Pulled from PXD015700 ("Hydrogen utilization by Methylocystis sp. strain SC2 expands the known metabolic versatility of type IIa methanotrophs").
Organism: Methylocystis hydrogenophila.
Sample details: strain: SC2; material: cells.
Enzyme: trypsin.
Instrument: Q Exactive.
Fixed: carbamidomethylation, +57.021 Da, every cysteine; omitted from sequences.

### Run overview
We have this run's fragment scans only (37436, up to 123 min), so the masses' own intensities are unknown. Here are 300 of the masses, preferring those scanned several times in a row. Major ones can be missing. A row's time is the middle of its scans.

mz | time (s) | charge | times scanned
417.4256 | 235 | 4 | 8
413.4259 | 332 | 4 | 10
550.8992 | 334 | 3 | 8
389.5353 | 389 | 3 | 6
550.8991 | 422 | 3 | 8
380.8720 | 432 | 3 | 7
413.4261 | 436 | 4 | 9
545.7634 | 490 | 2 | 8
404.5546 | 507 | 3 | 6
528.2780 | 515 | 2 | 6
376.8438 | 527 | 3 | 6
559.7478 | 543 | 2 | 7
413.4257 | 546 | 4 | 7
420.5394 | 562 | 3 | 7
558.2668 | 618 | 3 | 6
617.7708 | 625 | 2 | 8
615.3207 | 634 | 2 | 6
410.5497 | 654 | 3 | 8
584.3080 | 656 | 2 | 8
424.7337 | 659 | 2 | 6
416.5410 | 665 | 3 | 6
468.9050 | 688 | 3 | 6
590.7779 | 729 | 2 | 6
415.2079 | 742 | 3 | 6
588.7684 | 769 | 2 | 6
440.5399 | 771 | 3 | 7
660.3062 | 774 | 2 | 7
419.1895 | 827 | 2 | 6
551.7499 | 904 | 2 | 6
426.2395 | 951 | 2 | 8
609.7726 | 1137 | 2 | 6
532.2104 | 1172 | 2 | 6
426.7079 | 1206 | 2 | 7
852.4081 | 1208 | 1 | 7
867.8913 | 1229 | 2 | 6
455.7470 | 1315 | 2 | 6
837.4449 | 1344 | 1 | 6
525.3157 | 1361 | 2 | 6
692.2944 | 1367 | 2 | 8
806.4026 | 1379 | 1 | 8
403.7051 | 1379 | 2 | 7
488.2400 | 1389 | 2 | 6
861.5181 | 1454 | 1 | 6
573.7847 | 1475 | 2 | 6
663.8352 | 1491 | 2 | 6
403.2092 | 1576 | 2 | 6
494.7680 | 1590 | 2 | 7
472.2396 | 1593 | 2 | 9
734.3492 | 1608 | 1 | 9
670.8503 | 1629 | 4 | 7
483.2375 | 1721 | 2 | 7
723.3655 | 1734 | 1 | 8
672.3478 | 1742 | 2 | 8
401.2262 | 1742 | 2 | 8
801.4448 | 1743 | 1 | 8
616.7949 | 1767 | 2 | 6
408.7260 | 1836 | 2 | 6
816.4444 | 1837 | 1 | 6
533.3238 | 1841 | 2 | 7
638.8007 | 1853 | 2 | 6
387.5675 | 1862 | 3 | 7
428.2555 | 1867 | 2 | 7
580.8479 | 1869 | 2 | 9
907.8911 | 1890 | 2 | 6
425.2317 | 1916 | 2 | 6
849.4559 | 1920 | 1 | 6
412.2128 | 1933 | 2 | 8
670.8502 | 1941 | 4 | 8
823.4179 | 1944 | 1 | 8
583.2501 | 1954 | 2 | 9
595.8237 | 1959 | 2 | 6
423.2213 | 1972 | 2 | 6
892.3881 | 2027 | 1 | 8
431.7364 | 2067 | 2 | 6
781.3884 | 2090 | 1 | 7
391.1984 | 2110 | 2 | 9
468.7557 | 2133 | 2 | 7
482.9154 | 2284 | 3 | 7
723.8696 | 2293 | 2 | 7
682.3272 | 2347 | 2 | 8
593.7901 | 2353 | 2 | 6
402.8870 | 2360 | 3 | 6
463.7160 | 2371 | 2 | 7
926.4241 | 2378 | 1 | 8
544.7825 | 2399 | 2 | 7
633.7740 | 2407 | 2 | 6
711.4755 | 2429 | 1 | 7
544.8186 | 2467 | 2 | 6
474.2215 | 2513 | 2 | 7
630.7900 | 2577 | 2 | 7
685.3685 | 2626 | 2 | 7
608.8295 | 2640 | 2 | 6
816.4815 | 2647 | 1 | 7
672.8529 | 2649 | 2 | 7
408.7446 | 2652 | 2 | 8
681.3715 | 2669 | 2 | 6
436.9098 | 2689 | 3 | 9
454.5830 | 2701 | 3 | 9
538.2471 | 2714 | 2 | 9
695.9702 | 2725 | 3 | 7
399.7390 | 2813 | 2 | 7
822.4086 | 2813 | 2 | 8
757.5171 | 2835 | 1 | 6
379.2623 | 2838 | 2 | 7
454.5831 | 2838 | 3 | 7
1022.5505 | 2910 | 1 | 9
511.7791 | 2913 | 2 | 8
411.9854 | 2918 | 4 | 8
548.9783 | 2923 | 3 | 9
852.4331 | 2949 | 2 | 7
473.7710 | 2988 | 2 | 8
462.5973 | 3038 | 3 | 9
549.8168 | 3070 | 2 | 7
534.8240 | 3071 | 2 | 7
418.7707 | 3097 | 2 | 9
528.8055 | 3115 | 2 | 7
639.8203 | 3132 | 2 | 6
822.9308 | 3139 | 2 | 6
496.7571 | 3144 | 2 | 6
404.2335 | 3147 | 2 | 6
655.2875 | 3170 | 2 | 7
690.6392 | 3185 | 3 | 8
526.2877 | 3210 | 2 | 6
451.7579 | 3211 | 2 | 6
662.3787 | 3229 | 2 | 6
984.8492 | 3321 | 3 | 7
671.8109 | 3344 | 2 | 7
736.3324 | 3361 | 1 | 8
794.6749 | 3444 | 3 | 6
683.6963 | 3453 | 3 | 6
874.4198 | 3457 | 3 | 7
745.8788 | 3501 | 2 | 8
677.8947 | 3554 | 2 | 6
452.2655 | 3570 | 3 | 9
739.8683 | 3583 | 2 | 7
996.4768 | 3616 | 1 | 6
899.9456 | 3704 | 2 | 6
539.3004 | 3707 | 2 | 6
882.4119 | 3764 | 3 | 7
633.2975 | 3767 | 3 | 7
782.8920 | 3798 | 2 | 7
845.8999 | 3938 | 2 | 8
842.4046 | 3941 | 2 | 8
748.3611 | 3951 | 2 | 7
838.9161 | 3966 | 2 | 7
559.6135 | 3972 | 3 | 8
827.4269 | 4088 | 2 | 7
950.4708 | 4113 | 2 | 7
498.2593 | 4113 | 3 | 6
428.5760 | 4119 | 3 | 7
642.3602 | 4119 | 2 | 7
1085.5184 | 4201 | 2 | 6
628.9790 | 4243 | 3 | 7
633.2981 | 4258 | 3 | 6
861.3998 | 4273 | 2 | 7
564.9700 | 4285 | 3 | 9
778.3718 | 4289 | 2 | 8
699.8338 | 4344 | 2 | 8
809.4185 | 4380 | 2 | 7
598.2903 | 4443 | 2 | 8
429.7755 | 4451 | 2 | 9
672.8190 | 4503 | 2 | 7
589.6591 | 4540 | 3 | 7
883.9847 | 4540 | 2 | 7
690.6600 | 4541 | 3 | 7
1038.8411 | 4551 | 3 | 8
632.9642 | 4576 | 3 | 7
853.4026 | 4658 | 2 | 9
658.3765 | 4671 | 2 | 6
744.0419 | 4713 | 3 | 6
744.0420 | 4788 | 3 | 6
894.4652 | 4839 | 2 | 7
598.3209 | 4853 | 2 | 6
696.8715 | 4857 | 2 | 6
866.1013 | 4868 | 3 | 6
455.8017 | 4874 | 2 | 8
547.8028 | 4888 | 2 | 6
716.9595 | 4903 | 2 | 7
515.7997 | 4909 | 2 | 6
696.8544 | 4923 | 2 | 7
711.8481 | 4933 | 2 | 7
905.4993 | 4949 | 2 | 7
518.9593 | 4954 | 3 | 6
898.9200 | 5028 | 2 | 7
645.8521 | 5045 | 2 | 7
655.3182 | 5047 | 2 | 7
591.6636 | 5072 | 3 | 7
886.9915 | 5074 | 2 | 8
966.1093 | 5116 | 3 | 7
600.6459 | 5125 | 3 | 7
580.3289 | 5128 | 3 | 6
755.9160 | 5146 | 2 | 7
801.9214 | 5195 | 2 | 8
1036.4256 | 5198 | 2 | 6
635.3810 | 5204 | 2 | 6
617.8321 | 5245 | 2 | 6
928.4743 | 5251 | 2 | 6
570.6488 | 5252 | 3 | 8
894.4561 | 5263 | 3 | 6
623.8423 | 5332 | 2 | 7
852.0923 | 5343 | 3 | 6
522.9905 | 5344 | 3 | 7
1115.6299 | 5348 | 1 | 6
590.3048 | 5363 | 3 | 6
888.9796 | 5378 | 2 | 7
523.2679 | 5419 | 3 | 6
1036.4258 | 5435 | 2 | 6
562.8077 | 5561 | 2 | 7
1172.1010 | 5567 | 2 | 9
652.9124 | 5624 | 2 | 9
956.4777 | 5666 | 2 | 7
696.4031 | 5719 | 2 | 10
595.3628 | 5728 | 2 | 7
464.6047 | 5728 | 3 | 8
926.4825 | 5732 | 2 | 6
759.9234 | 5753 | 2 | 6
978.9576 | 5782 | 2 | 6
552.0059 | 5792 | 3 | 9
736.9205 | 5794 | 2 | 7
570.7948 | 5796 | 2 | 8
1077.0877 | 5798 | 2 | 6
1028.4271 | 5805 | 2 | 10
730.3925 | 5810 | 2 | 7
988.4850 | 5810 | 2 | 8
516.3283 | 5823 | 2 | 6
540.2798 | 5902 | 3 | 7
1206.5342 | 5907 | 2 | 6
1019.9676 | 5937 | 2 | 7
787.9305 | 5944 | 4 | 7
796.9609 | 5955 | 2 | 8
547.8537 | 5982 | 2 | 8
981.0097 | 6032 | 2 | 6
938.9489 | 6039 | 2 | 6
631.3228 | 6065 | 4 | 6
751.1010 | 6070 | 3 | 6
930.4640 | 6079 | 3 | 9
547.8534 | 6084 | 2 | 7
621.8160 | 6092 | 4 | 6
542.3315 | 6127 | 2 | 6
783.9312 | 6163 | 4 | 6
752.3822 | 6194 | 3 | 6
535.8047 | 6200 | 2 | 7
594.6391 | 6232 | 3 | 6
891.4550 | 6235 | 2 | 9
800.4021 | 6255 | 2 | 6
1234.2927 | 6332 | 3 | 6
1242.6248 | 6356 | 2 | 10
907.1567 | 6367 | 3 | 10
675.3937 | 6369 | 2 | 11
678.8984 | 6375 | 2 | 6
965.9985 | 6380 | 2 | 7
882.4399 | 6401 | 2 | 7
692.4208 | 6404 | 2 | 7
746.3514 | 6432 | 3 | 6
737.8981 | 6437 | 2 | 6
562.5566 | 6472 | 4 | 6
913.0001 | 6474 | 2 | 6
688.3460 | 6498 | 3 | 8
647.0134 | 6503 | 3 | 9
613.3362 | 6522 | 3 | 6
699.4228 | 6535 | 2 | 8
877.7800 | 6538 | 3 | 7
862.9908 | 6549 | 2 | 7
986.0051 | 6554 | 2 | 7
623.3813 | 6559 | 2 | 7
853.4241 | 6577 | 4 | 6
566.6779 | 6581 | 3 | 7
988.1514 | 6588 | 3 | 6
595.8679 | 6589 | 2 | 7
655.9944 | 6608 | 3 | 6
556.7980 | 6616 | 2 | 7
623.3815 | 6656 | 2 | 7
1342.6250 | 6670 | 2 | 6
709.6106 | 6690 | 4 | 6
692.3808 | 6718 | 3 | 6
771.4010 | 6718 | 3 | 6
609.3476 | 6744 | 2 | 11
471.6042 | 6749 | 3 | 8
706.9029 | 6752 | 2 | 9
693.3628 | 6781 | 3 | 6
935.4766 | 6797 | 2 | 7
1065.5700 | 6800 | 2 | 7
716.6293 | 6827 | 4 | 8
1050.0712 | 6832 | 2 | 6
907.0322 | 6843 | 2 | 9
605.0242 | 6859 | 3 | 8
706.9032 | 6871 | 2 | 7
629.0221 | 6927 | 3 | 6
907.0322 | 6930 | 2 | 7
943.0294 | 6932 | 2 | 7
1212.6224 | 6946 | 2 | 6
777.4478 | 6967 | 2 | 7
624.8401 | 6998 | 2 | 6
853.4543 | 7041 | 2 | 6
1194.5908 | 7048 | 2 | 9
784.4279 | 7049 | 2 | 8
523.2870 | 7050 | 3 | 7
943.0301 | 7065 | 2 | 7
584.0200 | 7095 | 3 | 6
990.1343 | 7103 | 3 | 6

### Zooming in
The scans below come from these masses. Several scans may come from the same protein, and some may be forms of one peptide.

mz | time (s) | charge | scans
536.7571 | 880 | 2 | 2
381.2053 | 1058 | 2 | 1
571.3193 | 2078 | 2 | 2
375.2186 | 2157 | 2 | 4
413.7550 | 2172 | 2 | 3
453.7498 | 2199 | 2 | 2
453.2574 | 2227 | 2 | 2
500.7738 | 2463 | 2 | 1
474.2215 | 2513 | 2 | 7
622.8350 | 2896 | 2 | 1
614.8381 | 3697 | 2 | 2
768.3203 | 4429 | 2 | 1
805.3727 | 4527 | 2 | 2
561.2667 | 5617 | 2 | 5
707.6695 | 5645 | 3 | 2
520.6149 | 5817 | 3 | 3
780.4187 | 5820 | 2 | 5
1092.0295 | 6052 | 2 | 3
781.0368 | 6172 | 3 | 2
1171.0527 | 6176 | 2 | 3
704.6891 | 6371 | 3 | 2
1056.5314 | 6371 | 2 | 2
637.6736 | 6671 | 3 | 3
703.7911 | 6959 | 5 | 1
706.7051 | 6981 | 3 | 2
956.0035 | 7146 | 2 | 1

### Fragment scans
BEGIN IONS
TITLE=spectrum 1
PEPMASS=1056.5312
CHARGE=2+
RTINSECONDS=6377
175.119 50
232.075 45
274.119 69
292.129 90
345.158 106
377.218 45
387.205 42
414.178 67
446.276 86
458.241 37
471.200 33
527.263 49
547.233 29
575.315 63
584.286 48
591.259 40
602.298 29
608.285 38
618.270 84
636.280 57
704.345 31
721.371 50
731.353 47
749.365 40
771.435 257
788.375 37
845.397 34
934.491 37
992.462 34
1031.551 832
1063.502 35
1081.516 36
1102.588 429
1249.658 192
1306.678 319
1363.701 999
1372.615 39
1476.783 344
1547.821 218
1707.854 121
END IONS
First choice: FGSLCALGGFAPYPVESALR
How sure: secure
Peak assignments: y1+ +R 175.119, y4+ +SAL 446.276, y5+ +E 575.315, y7+ +PV 771.435, y8+ +Y 934.491, y9+ +P 1031.551, y10+ +A 1102.588, y11+ +F 1249.658, y12+ +G 1306.678, y13+ +G 1363.701, y14+ +L 1476.783, y15+ +A 1547.821, y16+ +C 1707.854, b3+ +FGS 292.129, b6+ +LCA 636.280, b7+ +L 749.365, b11+ 1081.516, b3-H2O+ 274.119, b4-H2O+ 387.205, b5-H2O+ 547.233, b6-H2O+ 618.270, b7-H2O+ 731.353, b8-H2O+ 788.375, b9-H2O+ 845.397, b10-H2O+ 992.462, b11-H2O+ 1063.502, a6+ 608.285, a7+ 721.371, internal CA 232.075, internal LCA 345.158, internal LCAL 458.241

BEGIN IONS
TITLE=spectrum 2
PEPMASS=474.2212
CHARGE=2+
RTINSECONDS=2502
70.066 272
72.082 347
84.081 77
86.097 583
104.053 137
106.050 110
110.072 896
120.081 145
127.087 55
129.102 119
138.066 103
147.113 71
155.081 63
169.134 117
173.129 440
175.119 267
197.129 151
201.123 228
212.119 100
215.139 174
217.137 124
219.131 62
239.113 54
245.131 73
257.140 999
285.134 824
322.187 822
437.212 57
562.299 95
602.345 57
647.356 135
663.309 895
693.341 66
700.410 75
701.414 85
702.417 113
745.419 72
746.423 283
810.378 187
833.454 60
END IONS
First choice: HFPEDFR
How sure: secure
Peak assignments: y1+ +R 175.119, y2+ +F 322.187, y3+ +D 437.212, y5+ +PE 663.309, y6+ +F 810.378, b2+ +HF 285.134, a2+ 257.140, internal FP 245.131, Imm-P 70.066, Imm-H 110.072, Imm-F 120.081

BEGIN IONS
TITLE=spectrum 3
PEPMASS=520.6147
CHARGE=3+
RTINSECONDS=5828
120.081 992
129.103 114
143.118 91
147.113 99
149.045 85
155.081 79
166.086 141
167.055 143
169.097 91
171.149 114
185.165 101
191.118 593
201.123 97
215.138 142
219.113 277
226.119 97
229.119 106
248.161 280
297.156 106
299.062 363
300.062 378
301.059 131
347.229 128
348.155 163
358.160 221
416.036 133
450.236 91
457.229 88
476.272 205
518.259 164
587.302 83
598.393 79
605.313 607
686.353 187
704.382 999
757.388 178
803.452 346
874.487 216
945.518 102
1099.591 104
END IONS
First choice: AFEIGAPAVVEEVTK
How sure: secure
Peak assignments: y1+ +K 147.113, y2+ +T 248.161, y3+ +V 347.229, y4+ +E 476.272, y5+ +E 605.313, y6+ +V 704.382, y7+ +V 803.452, y8+ +A 874.487, y11+ +GAP 1099.591, b2+ +AF 219.113, b3+ +E 348.155, b5+ +IG 518.259, b7+ +AP 686.353, b8+ +A 757.388, y1-H2O+ 129.103, y5-H2O+ 587.302, a2+ 191.118, internal AP 169.097, internal VT 201.123, internal GAP 226.119, internal VE 229.119, internal GAPA 297.156, internal VEE 358.160, internal VVEE 457.229, Imm-F 120.081

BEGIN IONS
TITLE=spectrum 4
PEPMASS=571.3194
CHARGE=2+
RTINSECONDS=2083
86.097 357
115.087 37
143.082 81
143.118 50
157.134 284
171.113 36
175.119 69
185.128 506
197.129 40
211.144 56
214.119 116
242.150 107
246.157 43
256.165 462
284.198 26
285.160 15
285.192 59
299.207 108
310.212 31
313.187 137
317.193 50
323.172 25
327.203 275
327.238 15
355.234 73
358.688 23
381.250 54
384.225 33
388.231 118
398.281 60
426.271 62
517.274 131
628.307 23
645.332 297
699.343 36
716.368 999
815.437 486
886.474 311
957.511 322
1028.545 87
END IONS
First choice: LAAAVAQEAAAR
How sure: secure
Peak assignments: y1+ +R 175.119, y2+ +A 246.157, y3+ +A 317.193, y4+ +A 388.231, y5+ +E 517.274, y6+ +Q 645.332, y6++ 323.172, y7+ +A 716.368, y7++ 358.688, y8+ +V 815.437, y9+ +A 886.474, y10+ +A 957.511, y11+ +A 1028.545, b2+ +LA 185.128, b3+ +A 256.165, b4+ +A 327.203, b5+ +V 426.271, y6-NH3+ 628.307, y7-NH3+ 699.343, a2+ 157.134, a4+ 299.207, internal AA-CO 115.087, internal AA 143.082, internal AV-CO 143.118, internal AV 171.113, internal AAA 214.119, internal AAV 242.150, internal AAAV 313.187, Imm-L/I 86.097

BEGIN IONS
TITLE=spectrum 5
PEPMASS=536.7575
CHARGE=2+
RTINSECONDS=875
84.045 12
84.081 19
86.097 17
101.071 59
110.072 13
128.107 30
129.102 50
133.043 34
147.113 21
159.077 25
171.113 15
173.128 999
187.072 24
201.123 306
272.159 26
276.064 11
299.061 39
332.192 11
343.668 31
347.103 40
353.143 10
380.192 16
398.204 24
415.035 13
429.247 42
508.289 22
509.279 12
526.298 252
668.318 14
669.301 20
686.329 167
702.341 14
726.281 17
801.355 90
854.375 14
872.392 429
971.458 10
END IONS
First choice: TVADCPPGQK
How sure: secure
Peak assignments: y1+ +K 147.113, y3+ +GQ 332.192, y4+ +P 429.247, y5+ +P 526.298, y6+ +C 686.329, y6++ 343.668, y7+ +D 801.355, y8+ +A 872.392, y9+ +V 971.458, b2+ +TV 201.123, b3+ +A 272.159, y1-H2O+ 129.102, y6-NH3+ 669.301, y8-H2O+ 854.375, a2+ 173.128, internal AD-CO 159.077, internal VA 171.113, internal AD 187.072, internal DC 276.064, internal ADC 347.103, internal PPGQ 380.192, Imm-Q-NH3 84.045, Imm-K-NH3 84.081, Imm-Q 101.071, Imm-C(cam) 133.043

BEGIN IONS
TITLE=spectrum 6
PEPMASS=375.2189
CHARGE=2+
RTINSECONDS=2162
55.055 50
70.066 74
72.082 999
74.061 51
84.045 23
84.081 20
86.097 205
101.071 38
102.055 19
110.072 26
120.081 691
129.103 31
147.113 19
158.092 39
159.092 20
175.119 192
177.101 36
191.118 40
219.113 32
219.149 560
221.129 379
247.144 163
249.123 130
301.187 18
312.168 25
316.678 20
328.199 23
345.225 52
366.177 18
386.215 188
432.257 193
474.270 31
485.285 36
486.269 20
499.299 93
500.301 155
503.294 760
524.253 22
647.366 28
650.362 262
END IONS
First choice: VFASGLR
How sure: secure
Peak assignments: y1+ +R 175.119, y3+ +GL 345.225, y4+ +S 432.257, y5+ +A 503.294, y6+ +F 650.362, b2+ +VF 247.144, y1-NH3+ 158.092, y3-NH3+ 328.199, y5-H2O+ 485.285, y5-NH3+ 486.269, y6-H2O++ 316.678, a2+ 219.149, internal FA-CO 191.118, internal FA 219.113, Imm-V 72.082, Imm-L/I 86.097, Imm-F 120.081

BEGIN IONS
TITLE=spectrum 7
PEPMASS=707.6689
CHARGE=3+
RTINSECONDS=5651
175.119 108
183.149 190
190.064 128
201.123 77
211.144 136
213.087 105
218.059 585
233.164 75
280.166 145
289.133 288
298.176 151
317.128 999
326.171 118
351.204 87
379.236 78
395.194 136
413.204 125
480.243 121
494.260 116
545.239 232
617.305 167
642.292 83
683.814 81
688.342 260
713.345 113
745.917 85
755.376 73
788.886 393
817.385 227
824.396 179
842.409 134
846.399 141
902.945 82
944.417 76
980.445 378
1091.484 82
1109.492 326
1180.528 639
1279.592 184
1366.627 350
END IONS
First choice: unidentified

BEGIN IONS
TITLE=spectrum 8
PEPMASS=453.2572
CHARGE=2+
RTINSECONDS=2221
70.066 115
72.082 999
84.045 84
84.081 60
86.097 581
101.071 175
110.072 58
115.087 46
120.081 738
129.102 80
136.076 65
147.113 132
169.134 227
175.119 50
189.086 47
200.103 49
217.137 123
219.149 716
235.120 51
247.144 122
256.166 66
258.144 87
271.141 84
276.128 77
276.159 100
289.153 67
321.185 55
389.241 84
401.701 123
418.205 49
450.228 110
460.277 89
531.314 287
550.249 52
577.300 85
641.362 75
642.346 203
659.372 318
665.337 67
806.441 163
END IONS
First choice: VFQAAIEK
How sure: secure
Peak assignments: y1+ +K 147.113, y3+ +IE 389.241, y4+ +A 460.277, y5+ +A 531.314, y6+ +Q 659.372, y7+ +F 806.441, b2+ +VF 247.144, y1-H2O+ 129.102, y2-H2O+ 258.144, y6-H2O+ 641.362, y6-NH3+ 642.346, y6-H2O++ 321.185, a2+ 219.149, internal QA 200.103, internal AAI 256.166, internal QAA 271.141, Imm-V 72.082, Imm-E-H2O 84.045, Imm-K-NH3 84.081, Imm-L/I 86.097, Imm-Q 101.071, Imm-F 120.081

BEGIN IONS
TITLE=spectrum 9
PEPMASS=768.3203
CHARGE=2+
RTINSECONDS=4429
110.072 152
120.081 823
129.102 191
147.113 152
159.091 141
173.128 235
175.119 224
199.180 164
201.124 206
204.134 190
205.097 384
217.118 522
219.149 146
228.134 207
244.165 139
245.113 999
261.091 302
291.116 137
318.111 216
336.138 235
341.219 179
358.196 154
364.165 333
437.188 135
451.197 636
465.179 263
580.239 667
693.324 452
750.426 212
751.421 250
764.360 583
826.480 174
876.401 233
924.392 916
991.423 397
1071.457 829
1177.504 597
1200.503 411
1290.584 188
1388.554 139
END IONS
First choice: FGMEFCAIESCGK
How sure: secure
Peak assignments: y1+ +K 147.113, y2+ +G 204.134, y3+ +C 364.165, y4+ +S 451.197, y5+ +E 580.239, y6+ +I 693.324, y7+ +A 764.360, y8+ +C 924.392, y9+ +F 1071.457, y10+ +E 1200.503, y12+ +GM 1388.554, b2+ +FG 205.097, b3+ +M 336.138, b4+ +E 465.179, y1-H2O+ 129.102, a4+ 437.188, internal ME 261.091, internal GME 318.111, Imm-F 120.081

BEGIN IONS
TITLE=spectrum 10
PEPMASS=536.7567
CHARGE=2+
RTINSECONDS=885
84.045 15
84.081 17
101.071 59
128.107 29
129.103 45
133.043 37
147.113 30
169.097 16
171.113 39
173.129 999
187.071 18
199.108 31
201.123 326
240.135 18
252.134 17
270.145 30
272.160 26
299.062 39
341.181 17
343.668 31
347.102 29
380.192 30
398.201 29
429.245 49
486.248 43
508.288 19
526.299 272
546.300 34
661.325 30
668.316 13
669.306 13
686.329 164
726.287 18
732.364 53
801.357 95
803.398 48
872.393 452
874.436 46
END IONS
The same precursor as scan 5 and at about the same time. Shared peaks include that scan's b3+, y1+, y4+, y5+, y6+, y6++, y7+ and y8+.
First choice: TVADCPPGQK
How sure: secure
Peak assignments: y1+ +K 147.113, y4+ +PGQ 429.245, y5+ +P 526.299, y6+ +C 686.329, y6++ 343.668, y7+ +D 801.357, y8+ +A 872.393, b2+ +TV 201.123, b3+ +A 272.160, y1-H2O+ 129.103, y6-NH3+ 669.306, a2+ 173.129, internal VA 171.113, internal AD 187.071, internal PPG 252.134, internal ADC 347.102, internal PPGQ 380.192, Imm-Q-NH3 84.045, Imm-K-NH3 84.081, Imm-Q 101.071, Imm-C(cam) 133.043

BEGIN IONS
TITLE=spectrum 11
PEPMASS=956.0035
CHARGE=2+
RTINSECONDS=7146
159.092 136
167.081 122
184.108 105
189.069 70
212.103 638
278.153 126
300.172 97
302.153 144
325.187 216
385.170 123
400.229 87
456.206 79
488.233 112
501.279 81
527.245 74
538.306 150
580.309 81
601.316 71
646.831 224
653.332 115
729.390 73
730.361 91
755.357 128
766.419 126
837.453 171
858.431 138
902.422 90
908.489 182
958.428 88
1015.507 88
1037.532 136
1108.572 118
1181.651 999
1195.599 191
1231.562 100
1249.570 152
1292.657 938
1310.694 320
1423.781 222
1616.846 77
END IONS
First choice: GMLWLEPLIEVETPAGR
How sure: secure
Peak assignments: y4+ 400.229, y5+ +T 501.279, y7+ +VE 729.390, y8+ +E 858.431, y11+ +PLI 1181.651, y12+ +E 1310.694, y13+ +L 1423.781, b2+ +GM 189.069, b3+ +L 302.153, b4+ +W 488.233, b5+ +L 601.316, b6+ +E 730.361, Imm-W 159.092

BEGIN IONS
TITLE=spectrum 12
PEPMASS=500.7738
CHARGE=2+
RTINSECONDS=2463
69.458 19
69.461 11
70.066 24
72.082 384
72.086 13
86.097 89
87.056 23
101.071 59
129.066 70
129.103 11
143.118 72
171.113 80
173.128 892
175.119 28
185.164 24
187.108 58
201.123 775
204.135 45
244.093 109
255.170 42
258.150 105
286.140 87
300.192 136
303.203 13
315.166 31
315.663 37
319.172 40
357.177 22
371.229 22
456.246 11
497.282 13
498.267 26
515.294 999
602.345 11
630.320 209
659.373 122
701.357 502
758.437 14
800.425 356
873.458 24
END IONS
First choice: SLVADPVGSR
How sure: secure
Peak assignments: y1+ +R 175.119, y3+ +GS 319.172, y5+ +PV 515.294, y5++ 258.150, y6+ +D 630.320, y6++ 315.663, y7+ +A 701.357, y8+ +V 800.425, b2+ +SL 201.123, b3+ +V 300.192, b4+ +A 371.229, y5-H2O+ 497.282, y5-NH3+ 498.267, a2+ 173.128, internal VA-CO 143.118, internal VA 171.113, internal VAD 286.140, Imm-P 70.066, Imm-V 72.082, Imm-L/I 86.097

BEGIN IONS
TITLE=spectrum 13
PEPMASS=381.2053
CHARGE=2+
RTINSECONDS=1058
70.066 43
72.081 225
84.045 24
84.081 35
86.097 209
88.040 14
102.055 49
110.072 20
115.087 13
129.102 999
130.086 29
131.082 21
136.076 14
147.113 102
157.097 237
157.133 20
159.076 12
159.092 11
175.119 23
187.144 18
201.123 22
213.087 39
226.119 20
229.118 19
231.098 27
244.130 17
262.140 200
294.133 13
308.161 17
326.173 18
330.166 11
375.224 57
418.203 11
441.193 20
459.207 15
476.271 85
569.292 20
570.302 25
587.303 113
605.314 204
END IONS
First choice: GVETIDK
How sure: secure
Peak assignments: y1+ +K 147.113, y2+ +D 262.140, y3+ +I 375.224, y4+ +T 476.271, y5+ +E 605.314, b2+ +GV 157.097, y1-NH3+ 130.086, y2-H2O+ 244.130, y5-H2O+ 587.303, a2+ 129.102, internal VE-CO 201.123, internal ET-H2O 213.087, internal VE 229.118, internal ET 231.098, internal VET 330.166, internal ETID 459.207, Imm-V 72.081, Imm-E-H2O 84.045, Imm-K-NH3 84.081, Imm-L/I 86.097, Imm-D 88.040, Imm-E 102.055

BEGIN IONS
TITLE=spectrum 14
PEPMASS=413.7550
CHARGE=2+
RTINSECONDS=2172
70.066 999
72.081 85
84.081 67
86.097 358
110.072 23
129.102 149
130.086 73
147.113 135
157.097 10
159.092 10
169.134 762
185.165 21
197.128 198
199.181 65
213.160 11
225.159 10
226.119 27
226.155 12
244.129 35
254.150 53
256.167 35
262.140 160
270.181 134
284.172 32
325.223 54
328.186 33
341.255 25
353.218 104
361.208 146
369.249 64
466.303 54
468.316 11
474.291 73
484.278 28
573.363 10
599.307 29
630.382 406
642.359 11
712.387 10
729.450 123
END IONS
First choice: PVGVIVDK
How sure: secure
Peak assignments: y1+ +K 147.113, y2+ +D 262.140, y3+ +V 361.208, y4+ +I 474.291, y5+ +V 573.363, y6+ +G 630.382, y7+ +V 729.450, b2+ +PV 197.128, b3+ +G 254.150, b4+ +V 353.218, b5+ +I 466.303, y1-H2O+ 129.102, y1-NH3+ 130.086, y2-H2O+ 244.129, a2+ 169.134, a3+ 226.155, a4+ 325.223, internal VG 157.097, internal VI-CO 185.165, internal VI 213.160, internal VGV 256.167, internal GVI 270.181, internal IVD 328.186, internal VGVI 369.249, Imm-P 70.066, Imm-V 72.081, Imm-K-NH3 84.081, Imm-L/I 86.097

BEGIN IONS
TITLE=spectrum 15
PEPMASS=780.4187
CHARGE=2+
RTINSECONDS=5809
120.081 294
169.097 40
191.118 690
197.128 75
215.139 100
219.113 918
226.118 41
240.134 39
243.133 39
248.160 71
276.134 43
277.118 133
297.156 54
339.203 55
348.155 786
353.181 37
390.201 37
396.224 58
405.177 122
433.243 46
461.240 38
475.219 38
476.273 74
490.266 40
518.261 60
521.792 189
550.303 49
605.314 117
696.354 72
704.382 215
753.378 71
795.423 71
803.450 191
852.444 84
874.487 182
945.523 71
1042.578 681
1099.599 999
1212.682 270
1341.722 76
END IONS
First choice: AFEIGPAAVVEEVTK
How sure: favoured
Runners-up: AFEIGAPAVVEEVTK (outside chance)
The order of two neighbouring residues is in doubt.
Peak assignments, assuming the first: y2+ +TK 248.160, y4+ +EV 476.273, y5+ +E 605.314, y6+ +V 704.382, y7+ +V 803.450, y8+ +A 874.487, y9+ +A 945.523, y10+ +P 1042.578, y10++ 521.792, y11+ +G 1099.599, y11++ 550.303, y12+ +I 1212.682, y13+ +E 1341.722, b2+ +AF 219.113, b3+ +E 348.155, b4+ +I 461.240, b5+ +G 518.261, a2+ 191.118, a4+ 433.243, a5+ 490.266, internal PA 169.097, internal EI-CO 215.139, internal GPA 226.118, internal PAA 240.134, internal EI 243.133, internal FE 277.118, internal GPAA 297.156, internal IGPA 339.203, internal FEI 390.201, Imm-F 120.081

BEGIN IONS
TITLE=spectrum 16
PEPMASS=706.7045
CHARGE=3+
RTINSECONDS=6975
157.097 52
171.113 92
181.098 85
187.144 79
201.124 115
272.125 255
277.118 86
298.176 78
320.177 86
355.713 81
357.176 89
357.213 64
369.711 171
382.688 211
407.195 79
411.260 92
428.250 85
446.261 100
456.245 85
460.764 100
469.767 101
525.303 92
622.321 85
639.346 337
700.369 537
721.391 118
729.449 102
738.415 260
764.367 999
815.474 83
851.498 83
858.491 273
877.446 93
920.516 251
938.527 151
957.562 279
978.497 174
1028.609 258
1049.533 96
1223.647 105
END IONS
First choice: PTVINNVLSMATIPM[+15.9949]IMEK
How sure: favoured
Runners-up: PTVINNVLSMATIP[+15.9949]MIMEK (outside chance); PTVINNVLSMATIPMIM[+15.9949]EK (outside chance)
Same sequence; the site is what is uncertain.
Peak assignments, assuming the first: y3+ +MEK 407.195, y6+ +PM[+15.9949]I 764.367, y6++ 382.688, y7+ +I 877.446, y8+ +T 978.497, y9+ +A 1049.533, b3+ +PTV 298.176, b4+ +I 411.260, b5+ +N 525.303, b6+ +N 639.346, b7+ +V 738.415, b8+ +L 851.498, b9+ +S 938.527, y6-CH4SO+ 700.369, b2-H2O+ 181.098, b6-NH3+ 622.321, b7-NH3+ 721.391, b9-H2O+ 920.516, b12-H2O+ 1223.647, a2+ 171.113, internal TV 201.124, internal TVIN 428.250

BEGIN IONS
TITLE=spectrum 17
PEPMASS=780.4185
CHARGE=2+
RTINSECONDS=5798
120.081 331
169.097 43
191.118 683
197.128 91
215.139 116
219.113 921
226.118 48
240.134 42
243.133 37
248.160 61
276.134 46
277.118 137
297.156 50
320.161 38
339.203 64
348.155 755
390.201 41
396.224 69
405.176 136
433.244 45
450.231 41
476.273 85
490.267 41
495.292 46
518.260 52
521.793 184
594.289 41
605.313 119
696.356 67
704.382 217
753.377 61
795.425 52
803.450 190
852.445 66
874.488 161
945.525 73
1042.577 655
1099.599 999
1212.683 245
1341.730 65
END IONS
First choice: AFEIGPAAVVEEVTK
How sure: uncertain
Runners-up: AFEIGAPAVVEEVTK (outside chance)
The order of two neighbouring residues is in doubt.
Peak assignments, assuming the first: y2+ +TK 248.160, y4+ +EV 476.273, y5+ +E 605.313, y6+ +V 704.382, y7+ +V 803.450, y8+ +A 874.488, y9+ +A 945.525, y10+ +P 1042.577, y10++ 521.793, y11+ +G 1099.599, y12+ +I 1212.683, y13+ +E 1341.730, b2+ +AF 219.113, b3+ +E 348.155, b5+ +IG 518.260, a2+ 191.118, a3+ 320.161, a5+ 490.267, internal PA 169.097, internal EI-CO 215.139, internal GPA 226.118, internal PAA 240.134, internal EI 243.133, internal FE 277.118, internal GPAA 297.156, internal IGPA 339.203, internal FEI 390.201, Imm-F 120.081

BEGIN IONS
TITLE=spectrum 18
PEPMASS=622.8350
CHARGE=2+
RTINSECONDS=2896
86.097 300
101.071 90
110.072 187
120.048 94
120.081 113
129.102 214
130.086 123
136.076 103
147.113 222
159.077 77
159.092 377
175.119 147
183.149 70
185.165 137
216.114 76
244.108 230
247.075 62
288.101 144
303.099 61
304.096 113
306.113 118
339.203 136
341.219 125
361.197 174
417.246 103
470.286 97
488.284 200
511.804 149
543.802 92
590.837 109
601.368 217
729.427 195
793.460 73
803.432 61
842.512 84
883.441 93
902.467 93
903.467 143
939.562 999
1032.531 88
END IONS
First choice: GTM[+15.9949]PLQIAGNVK
How sure: secure
Peak assignments: y1+ +K 147.113, y4+ +GNV 417.246, y5+ +A 488.284, y6+ +I 601.368, y7+ +Q 729.427, y8+ +L 842.512, y9+ +P 939.562, y9++ 470.286, y10++ +M[+15.9949] 543.802, b2+ +GT 159.077, b3+ +M[+15.9949] 306.113, y1-H2O+ 129.102, y1-NH3+ 130.086, y10-CH4SO++ 511.804, b3-H2O+ 288.101, precursor-CH4SO++ 590.837, internal PLQ 339.203, Imm-L/I 86.097, Imm-Q 101.071

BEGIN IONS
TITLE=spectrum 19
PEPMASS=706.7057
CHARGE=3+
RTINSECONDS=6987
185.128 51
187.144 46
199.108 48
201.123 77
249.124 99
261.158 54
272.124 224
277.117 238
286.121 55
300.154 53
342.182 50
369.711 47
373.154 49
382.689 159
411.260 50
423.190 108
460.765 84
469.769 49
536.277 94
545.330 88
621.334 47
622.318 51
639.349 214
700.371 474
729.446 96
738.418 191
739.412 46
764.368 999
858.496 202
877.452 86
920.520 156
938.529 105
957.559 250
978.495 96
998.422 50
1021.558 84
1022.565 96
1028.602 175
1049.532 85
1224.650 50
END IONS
First choice: PTVINNVLSMATIPMIM[+15.9949]EK
How sure: secure
Peak assignments: y3+ +M[+15.9949]EK 423.190, y4+ +I 536.277, y6+ +PM 764.368, y6++ 382.689, y7+ +I 877.452, y8+ +T 978.495, y9+ +A 1049.532, b2+ +PT 199.108, b4+ +VI 411.260, b6+ +NN 639.349, b7+ +V 738.418, b9+ +LS 938.529, y6-CH4SO+ 700.371, b6-H2O+ 621.334, b6-NH3+ 622.318, b9-H2O+ 920.520, b12-NH3+ 1224.650, internal TV 201.123, internal IPM 342.182

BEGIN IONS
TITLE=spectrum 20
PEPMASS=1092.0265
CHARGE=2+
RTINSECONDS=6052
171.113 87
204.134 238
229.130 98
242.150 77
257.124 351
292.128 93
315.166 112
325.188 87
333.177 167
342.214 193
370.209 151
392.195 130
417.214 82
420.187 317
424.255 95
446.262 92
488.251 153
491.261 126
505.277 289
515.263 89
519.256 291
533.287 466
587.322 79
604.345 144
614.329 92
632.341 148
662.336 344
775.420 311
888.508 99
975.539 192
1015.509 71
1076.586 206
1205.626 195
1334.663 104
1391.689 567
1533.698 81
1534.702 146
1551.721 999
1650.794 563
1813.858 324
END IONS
First choice: IGAGAYVCGEETSLLESLEGK
How sure: secure
Peak assignments: y2+ +GK 204.134, y3+ +E 333.177, y4+ +L 446.262, y6+ +ES 662.336, y7+ +L 775.420, y8+ +L 888.508, y9+ +S 975.539, y10+ +T 1076.586, y11+ +E 1205.626, y12+ +E 1334.663, y13+ +G 1391.689, y14+ +C 1551.721, y16+ +YV 1813.858, b2+ +IG 171.113, b3+ +A 242.150, b5+ +GA 370.209, b7+ +YV 632.341, y3-H2O+ 315.166, y14-H2O+ 1533.698, y14-NH3+ 1534.702, b6-H2O+ 515.263, b7-H2O+ 614.329, a5+ 342.214, a7+ 604.345, internal GAGA 257.124, internal GAY 292.128

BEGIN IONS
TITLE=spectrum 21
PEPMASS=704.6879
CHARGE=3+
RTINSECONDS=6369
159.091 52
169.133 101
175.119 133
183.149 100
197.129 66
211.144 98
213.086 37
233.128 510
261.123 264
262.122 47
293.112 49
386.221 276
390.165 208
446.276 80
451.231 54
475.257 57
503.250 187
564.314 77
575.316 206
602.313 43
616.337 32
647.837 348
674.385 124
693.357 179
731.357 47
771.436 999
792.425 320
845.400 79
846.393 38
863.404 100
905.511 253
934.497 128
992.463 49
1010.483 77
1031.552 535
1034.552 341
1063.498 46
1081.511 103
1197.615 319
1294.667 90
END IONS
The same neutral mass as scan 1, in a different charge state and at about the same time. Recurring here: that scan's b11+, y1+, y4+, y5+, y7+, y8+ and y9+.
First choice: FGSLCALGGFAPYPVESALR
How sure: probable
Peak assignments: y1+ +R 175.119, y4+ +SAL 446.276, y5+ +E 575.316, y6+ +V 674.385, y7+ +P 771.436, y7++ 386.221, y8+ +Y 934.497, y9+ +P 1031.552, b9+ 863.404, b10+ +F 1010.483, b11+ +A 1081.511, b7-H2O+ 731.357, b9-H2O+ 845.400, b10-H2O+ 992.463, b11-H2O+ 1063.498, internal PV-CO 169.133, internal PV 197.129, internal PY-CO 233.128, internal PY 261.123

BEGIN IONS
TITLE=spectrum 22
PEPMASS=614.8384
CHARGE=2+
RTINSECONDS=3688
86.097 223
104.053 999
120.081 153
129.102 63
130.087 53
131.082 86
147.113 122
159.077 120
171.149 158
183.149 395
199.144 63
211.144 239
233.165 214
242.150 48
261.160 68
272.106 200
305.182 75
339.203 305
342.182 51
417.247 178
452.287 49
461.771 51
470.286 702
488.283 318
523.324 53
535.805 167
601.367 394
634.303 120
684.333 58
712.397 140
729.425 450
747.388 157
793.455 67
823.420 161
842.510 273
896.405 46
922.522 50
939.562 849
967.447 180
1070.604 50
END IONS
Relative to scan 18, the neutral mass is about 15.99 Da lighter. The peaks in common include that scan's y1+, y4+, y5+, y6+, y7+, y8+, y9+ and y9++. Shifted by that mass, divided by the ion's charge: scan 18's y10++ to 535.805.
First choice: GTMPLQIAGNVK
How sure: secure
Peak assignments: y1+ +K 147.113, y4+ +GNV 417.247, y5+ +A 488.283, y6+ +I 601.367, y7+ +Q 729.425, y8+ +L 842.510, y9+ +P 939.562, y9++ 470.286, y10+ +M 1070.604, y10++ 535.805, b2+ +GT 159.077, y1-H2O+ 129.102, y1-NH3+ 130.087, y7-NH3+ 712.397, y9-NH3++ 461.771, b3-H2O+ 272.106, a2+ 131.082, internal PL-CO 183.149, internal PL 211.144, internal LQ 242.150, internal PLQ 339.203, internal MPL 342.182, internal PLQI 452.287, internal PLQIA 523.324, Imm-L/I 86.097, Imm-M 104.053

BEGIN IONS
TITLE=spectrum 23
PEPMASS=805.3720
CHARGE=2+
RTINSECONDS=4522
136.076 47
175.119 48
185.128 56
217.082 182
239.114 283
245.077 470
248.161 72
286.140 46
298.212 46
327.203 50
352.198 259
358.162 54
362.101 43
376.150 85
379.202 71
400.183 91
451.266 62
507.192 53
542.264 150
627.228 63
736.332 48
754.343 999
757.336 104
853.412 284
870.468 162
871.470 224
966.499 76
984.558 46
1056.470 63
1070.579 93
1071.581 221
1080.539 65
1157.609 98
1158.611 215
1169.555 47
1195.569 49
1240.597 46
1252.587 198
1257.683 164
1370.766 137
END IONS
First choice: DEIGDNLVPDYMTK
How sure: secure
Peak assignments: y2+ +TK 248.161, y3+ +M 379.202, y4+ +Y 542.264, y6+ +PD 754.343, y7+ +V 853.412, y8+ +L 966.499, y9+ +N 1080.539, y10+ +D 1195.569, y11+ +G 1252.587, b2+ +DE 245.077, b3+ +I 358.162, b7+ 757.336, y6-H2O+ 736.332, b6-NH3+ 627.228, a2+ 217.082, internal IGD 286.140, internal NLV 327.203, internal PDY 376.150, internal IGDN 400.183, internal PDYM 507.192, Imm-Y 136.076

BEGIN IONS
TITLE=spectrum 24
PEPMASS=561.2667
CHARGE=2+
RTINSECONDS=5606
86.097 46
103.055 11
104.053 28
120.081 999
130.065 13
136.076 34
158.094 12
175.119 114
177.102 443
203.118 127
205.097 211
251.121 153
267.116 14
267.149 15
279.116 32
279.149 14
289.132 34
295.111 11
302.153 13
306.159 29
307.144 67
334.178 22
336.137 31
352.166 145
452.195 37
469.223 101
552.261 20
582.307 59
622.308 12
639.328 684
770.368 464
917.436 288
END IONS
First choice: GFFMGLYMR
How sure: secure
Peak assignments: y1+ +R 175.119, y2+ +M 306.159, y3+ +Y 469.223, y4+ +L 582.307, y5+ +G 639.328, y6+ +M 770.368, y7+ +F 917.436, b2+ +GF 205.097, b3+ +F 352.166, y1-NH3+ 158.094, y2-NH3+ 289.132, y3-NH3+ 452.195, y5-NH3+ 622.308, a2+ 177.102, precursor-H2O++ 552.261, internal FM-CO 251.121, internal YM-CO 267.116, internal FM 279.116, internal YM 295.111, internal MGL 302.153, internal GLY 334.178, internal FMG 336.137, Imm-L/I 86.097, Imm-M 104.053, Imm-F 120.081, Imm-Y 136.076

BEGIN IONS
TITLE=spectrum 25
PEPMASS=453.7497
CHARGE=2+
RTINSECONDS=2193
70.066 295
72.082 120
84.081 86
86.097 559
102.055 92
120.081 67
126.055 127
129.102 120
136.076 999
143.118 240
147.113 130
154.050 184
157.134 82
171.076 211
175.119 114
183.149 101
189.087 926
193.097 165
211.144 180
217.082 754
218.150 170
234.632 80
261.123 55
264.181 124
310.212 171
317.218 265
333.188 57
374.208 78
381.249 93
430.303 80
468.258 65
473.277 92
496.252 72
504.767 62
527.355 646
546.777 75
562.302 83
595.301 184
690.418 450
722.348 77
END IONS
First choice: SEYPIVAK
How sure: secure
Peak assignments: y1+ +K 147.113, y2+ +A 218.150, y3+ +V 317.218, y4+ +I 430.303, y5+ +P 527.355, y5++ 264.181, y6+ +Y 690.418, b2+ +SE 217.082, y1-H2O+ 129.102, a2+ 189.087, internal PI-CO 183.149, internal PI 211.144, internal YP 261.123, internal PIV 310.212, internal YPI 374.208, internal PIVA 381.249, internal YPIV 473.277, Imm-P 70.066, Imm-V 72.082, Imm-K-NH3 84.081, Imm-L/I 86.097, Imm-E 102.055, Imm-Y 136.076

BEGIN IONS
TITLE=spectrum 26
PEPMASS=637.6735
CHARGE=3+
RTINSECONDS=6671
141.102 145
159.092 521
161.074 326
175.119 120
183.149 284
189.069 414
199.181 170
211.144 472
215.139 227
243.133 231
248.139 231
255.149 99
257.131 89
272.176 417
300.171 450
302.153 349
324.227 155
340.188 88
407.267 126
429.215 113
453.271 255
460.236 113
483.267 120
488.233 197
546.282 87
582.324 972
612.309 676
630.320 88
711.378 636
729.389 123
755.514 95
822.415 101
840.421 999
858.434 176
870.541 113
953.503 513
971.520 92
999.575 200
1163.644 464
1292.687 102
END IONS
Same neutral mass as scan 11, at another charge, but 8 min earlier. Shared peaks include that scan's b2+, b3+, b4+, y7+ and y8+.
First choice: GMLWLEPLIEVETPAGR
How sure: secure
Peak assignments: y1+ +R 175.119, y6+ 630.320, y7+ +V 729.389, y8+ +E 858.434, y9+ +I 971.520, b2+ +GM 189.069, b3+ +L 302.153, b4+ +W 488.233, y5-H2O+ 483.267, y6-H2O+ 612.309, y7-H2O+ 711.378, y8-H2O+ 840.421, y9-H2O+ 953.503, y11-H2O+ 1163.644, y11-H2O++ 582.324, y12-H2O+ 1292.687, a2+ 161.074, a4+ 460.236, internal PL-CO 183.149, internal PL 211.144, internal LE-CO 215.139, internal LE 243.133, internal LW-CO 272.176, internal LW 300.171, internal PLI 324.227, internal LEP 340.188, internal WLE 429.215, internal LEPL 453.271, Imm-W 159.092

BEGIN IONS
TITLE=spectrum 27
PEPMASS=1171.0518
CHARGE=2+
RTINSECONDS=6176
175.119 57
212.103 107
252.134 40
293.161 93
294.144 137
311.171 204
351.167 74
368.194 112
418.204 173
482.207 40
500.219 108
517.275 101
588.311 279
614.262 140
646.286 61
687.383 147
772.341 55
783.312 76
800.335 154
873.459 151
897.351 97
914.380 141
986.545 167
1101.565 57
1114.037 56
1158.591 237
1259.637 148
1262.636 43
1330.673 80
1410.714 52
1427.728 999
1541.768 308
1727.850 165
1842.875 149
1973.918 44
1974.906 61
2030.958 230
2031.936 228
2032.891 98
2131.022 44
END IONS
First choice: NPVGMDWNPATGDLWVAVNER
How sure: secure
Peak assignments: y1+ +R 175.119, y3+ +NE 418.204, y4+ +V 517.275, y5+ +A 588.311, y6+ +V 687.383, y7+ +W 873.459, y8+ +L 986.545, y9+ +D 1101.565, y10+ +G 1158.591, y11+ +T 1259.637, y12+ +A 1330.673, y13+ +P 1427.728, y14+ +N 1541.768, y15+ +W 1727.850, y16+ +D 1842.875, y17+ +M 1973.918, y18+ +G 2030.958, y20++ +PV 1114.037, b2+ +NP 212.103, b3+ +V 311.171, b4+ +G 368.194, b6+ +MD 614.262, b7+ +W 800.335, b8+ +N 914.380, y13-NH3+ 1410.714, b3-H2O+ 293.161, b3-NH3+ 294.144, b4-NH3+ 351.167, b5-NH3+ 482.207, b7-NH3+ 783.312, b8-NH3+ 897.351, a7+ 772.341, internal PVGMD 500.219, y17+ iso1 1974.906

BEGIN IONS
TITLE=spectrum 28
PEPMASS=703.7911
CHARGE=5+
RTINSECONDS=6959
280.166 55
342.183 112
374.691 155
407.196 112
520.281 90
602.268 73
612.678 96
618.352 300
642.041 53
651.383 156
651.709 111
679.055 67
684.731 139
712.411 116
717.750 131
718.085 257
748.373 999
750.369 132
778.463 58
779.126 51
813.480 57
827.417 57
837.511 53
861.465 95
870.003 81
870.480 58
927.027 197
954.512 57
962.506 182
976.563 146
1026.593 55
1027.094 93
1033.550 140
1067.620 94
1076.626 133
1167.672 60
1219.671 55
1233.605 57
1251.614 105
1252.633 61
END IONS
First choice: AKPPLPAHVGLFGKPTVINNVLSMATIPMIMEK
How sure: probable
Peak assignments: y3+ +MEK 407.196, y4+ +I 520.281, y6+ +PM 748.373, y6++ 374.691, y7+ +I 861.465, y8+ +T 962.506, y9+ +A 1033.550, y11+ +SM 1251.614, b20++ 1026.593, b20+++ 684.731, b21+++ +V 717.750, y11-H2O+ 1233.605, b3-NH3+ 280.166, b21-NH3++ 1067.620, b23-NH3++ 1167.672, internal IPM 342.183, internal PMIME 602.268, b21+++ iso1 718.085, b20++ iso1 1027.094

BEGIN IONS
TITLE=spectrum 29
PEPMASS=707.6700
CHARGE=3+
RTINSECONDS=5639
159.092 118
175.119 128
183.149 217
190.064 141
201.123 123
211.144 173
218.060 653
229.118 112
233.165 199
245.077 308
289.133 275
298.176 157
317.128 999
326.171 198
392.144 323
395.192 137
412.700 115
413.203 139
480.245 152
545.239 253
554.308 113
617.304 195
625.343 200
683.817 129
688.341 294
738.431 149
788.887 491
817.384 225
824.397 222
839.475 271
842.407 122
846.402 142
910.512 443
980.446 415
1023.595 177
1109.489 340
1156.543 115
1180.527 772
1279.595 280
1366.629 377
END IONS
First choice: unknown

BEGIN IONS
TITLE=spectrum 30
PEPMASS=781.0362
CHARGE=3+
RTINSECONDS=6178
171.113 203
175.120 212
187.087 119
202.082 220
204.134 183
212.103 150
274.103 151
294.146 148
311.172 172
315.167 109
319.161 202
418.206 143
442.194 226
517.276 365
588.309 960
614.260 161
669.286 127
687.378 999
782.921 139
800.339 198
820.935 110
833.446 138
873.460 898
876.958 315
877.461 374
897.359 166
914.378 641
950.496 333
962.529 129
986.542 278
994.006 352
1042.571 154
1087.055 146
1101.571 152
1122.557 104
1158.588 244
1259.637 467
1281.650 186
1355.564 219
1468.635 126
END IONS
The same neutral mass as scan 27, in a different charge state and at about the same time. Recurring here: that scan's y4+, y5+, y6+, y7+, y8+, y9+, y10+ and y11+.
First choice: NPVGMDWNPATGDLWVAVNER
How sure: secure
Peak assignments: y1+ +R 175.120, y3+ +NE 418.206, y4+ +V 517.276, y5+ +A 588.309, y6+ +V 687.378, y7+ +W 873.460, y8+ +L 986.542, y9+ +D 1101.571, y10+ +G 1158.588, y11+ +T 1259.637, b2+ +NP 212.103, b3+ +V 311.172, b6+ +GMD 614.260, b7+ +W 800.339, b8+ +N 914.378, b13+ 1355.564, b14+ +L 1468.635, b3-NH3+ 294.146, b8-NH3+ 897.359, internal VA 171.113, internal TGD 274.103, internal PATGD 442.194

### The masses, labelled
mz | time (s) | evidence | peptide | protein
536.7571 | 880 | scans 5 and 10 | TVADCPPGQK | NADH-quinone oxidoreductase subunit NuoF (A0ABX6EHB3)
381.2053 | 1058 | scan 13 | GVETIDK | NADH-quinone oxidoreductase subunit NuoF (A0ABX6EHB3)
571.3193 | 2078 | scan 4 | LAAAVAQEAAAR | NADH-quinone oxidoreductase subunit NuoF (A0ABX6EHB3)
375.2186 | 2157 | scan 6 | VFASGLR | Sorbosone dehydrogenase family protein (A0ABX6EKV1)
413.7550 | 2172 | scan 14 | PVGVIVDK | Sorbosone dehydrogenase family protein (A0ABX6EKV1)
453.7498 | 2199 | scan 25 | SEYPIVAK | NADH-quinone oxidoreductase subunit NuoF (A0ABX6EHB3)
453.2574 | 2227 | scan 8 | VFQAAIEK | NADH-quinone oxidoreductase subunit NuoF (A0ABX6EHB3)
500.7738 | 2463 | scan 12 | SLVADPVGSR | Sorbosone dehydrogenase family protein (A0ABX6EKV1)
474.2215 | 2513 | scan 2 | HFPEDFR | NADH-quinone oxidoreductase subunit NuoF (A0ABX6EHB3)
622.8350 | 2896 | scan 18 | GTM[+15.9949]PLQIAGNVK | NADH-quinone oxidoreductase subunit NuoF (A0ABX6EHB3)
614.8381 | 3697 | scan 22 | GTMPLQIAGNVK | NADH-quinone oxidoreductase subunit NuoF (A0ABX6EHB3)
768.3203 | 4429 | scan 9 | FGMEFCAIESCGK | NADH-quinone oxidoreductase subunit NuoF (A0ABX6EHB3)
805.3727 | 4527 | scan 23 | DEIGDNLVPDYMTK | Sorbosone dehydrogenase family protein (A0ABX6EKV1)
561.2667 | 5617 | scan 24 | GFFMGLYMR | Sorbosone dehydrogenase family protein (A0ABX6EKV1)
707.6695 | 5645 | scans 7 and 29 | unlabelled | -
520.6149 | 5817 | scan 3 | AFEIGAPAVVEEVTK | a variant or close relative of NADH-quinone oxidoreductase subunit NuoF (A0ABX6EHB3)
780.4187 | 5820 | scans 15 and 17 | AFEIGPAAVVEEVTK (uncertain) | -
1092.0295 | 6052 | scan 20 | IGAGAYVCGEETSLLESLEGK | NADH-quinone oxidoreductase subunit NuoF (A0ABX6EHB3)
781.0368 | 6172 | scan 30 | NPVGMDWNPATGDLWVAVNER | Sorbosone dehydrogenase family protein (A0ABX6EKV1)
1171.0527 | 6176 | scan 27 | NPVGMDWNPATGDLWVAVNER | Sorbosone dehydrogenase family protein (A0ABX6EKV1)
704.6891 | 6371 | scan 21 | FGSLCALGGFAPYPVESALR | NADH-quinone oxidoreductase subunit NuoF (A0ABX6EHB3)
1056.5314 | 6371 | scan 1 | FGSLCALGGFAPYPVESALR | NADH-quinone oxidoreductase subunit NuoF (A0ABX6EHB3)
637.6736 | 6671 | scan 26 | GMLWLEPLIEVETPAGR | NADH-quinone oxidoreductase subunit NuoF (A0ABX6EHB3)
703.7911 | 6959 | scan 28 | AKPPLPAHVGLFGKPTVINNVLSMATIPMIMEK | NADH-quinone oxidoreductase subunit NuoF (A0ABX6EHB3)
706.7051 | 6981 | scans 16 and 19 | PTVINNVLSMATIPMIM[+15.9949]EK | NADH-quinone oxidoreductase subunit NuoF (A0ABX6EHB3)
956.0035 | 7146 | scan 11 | GMLWLEPLIEVETPAGR | NADH-quinone oxidoreductase subunit NuoF (A0ABX6EHB3)

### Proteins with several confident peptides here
- Scans 1, 2, 3, 4, 5, 8, 9, 10, 11, 13, 16, 18, 19, 20, 21, 22, 25, 26 and 28: 14 peptides of NADH-quinone oxidoreductase subunit NuoF (F7D13_05520, A0ABX6EHB3, Methylocystis rosea) or of its close relatives.
- Scans 6, 12, 14, 23, 24, 27 and 30: 6 peptides of Sorbosone dehydrogenase family protein (F7D13_15770, A0ABX6EKV1, Methylocystis rosea). These scans cover residues 114-122, 210-219, 256-297 and 411-418 of its 443 residues.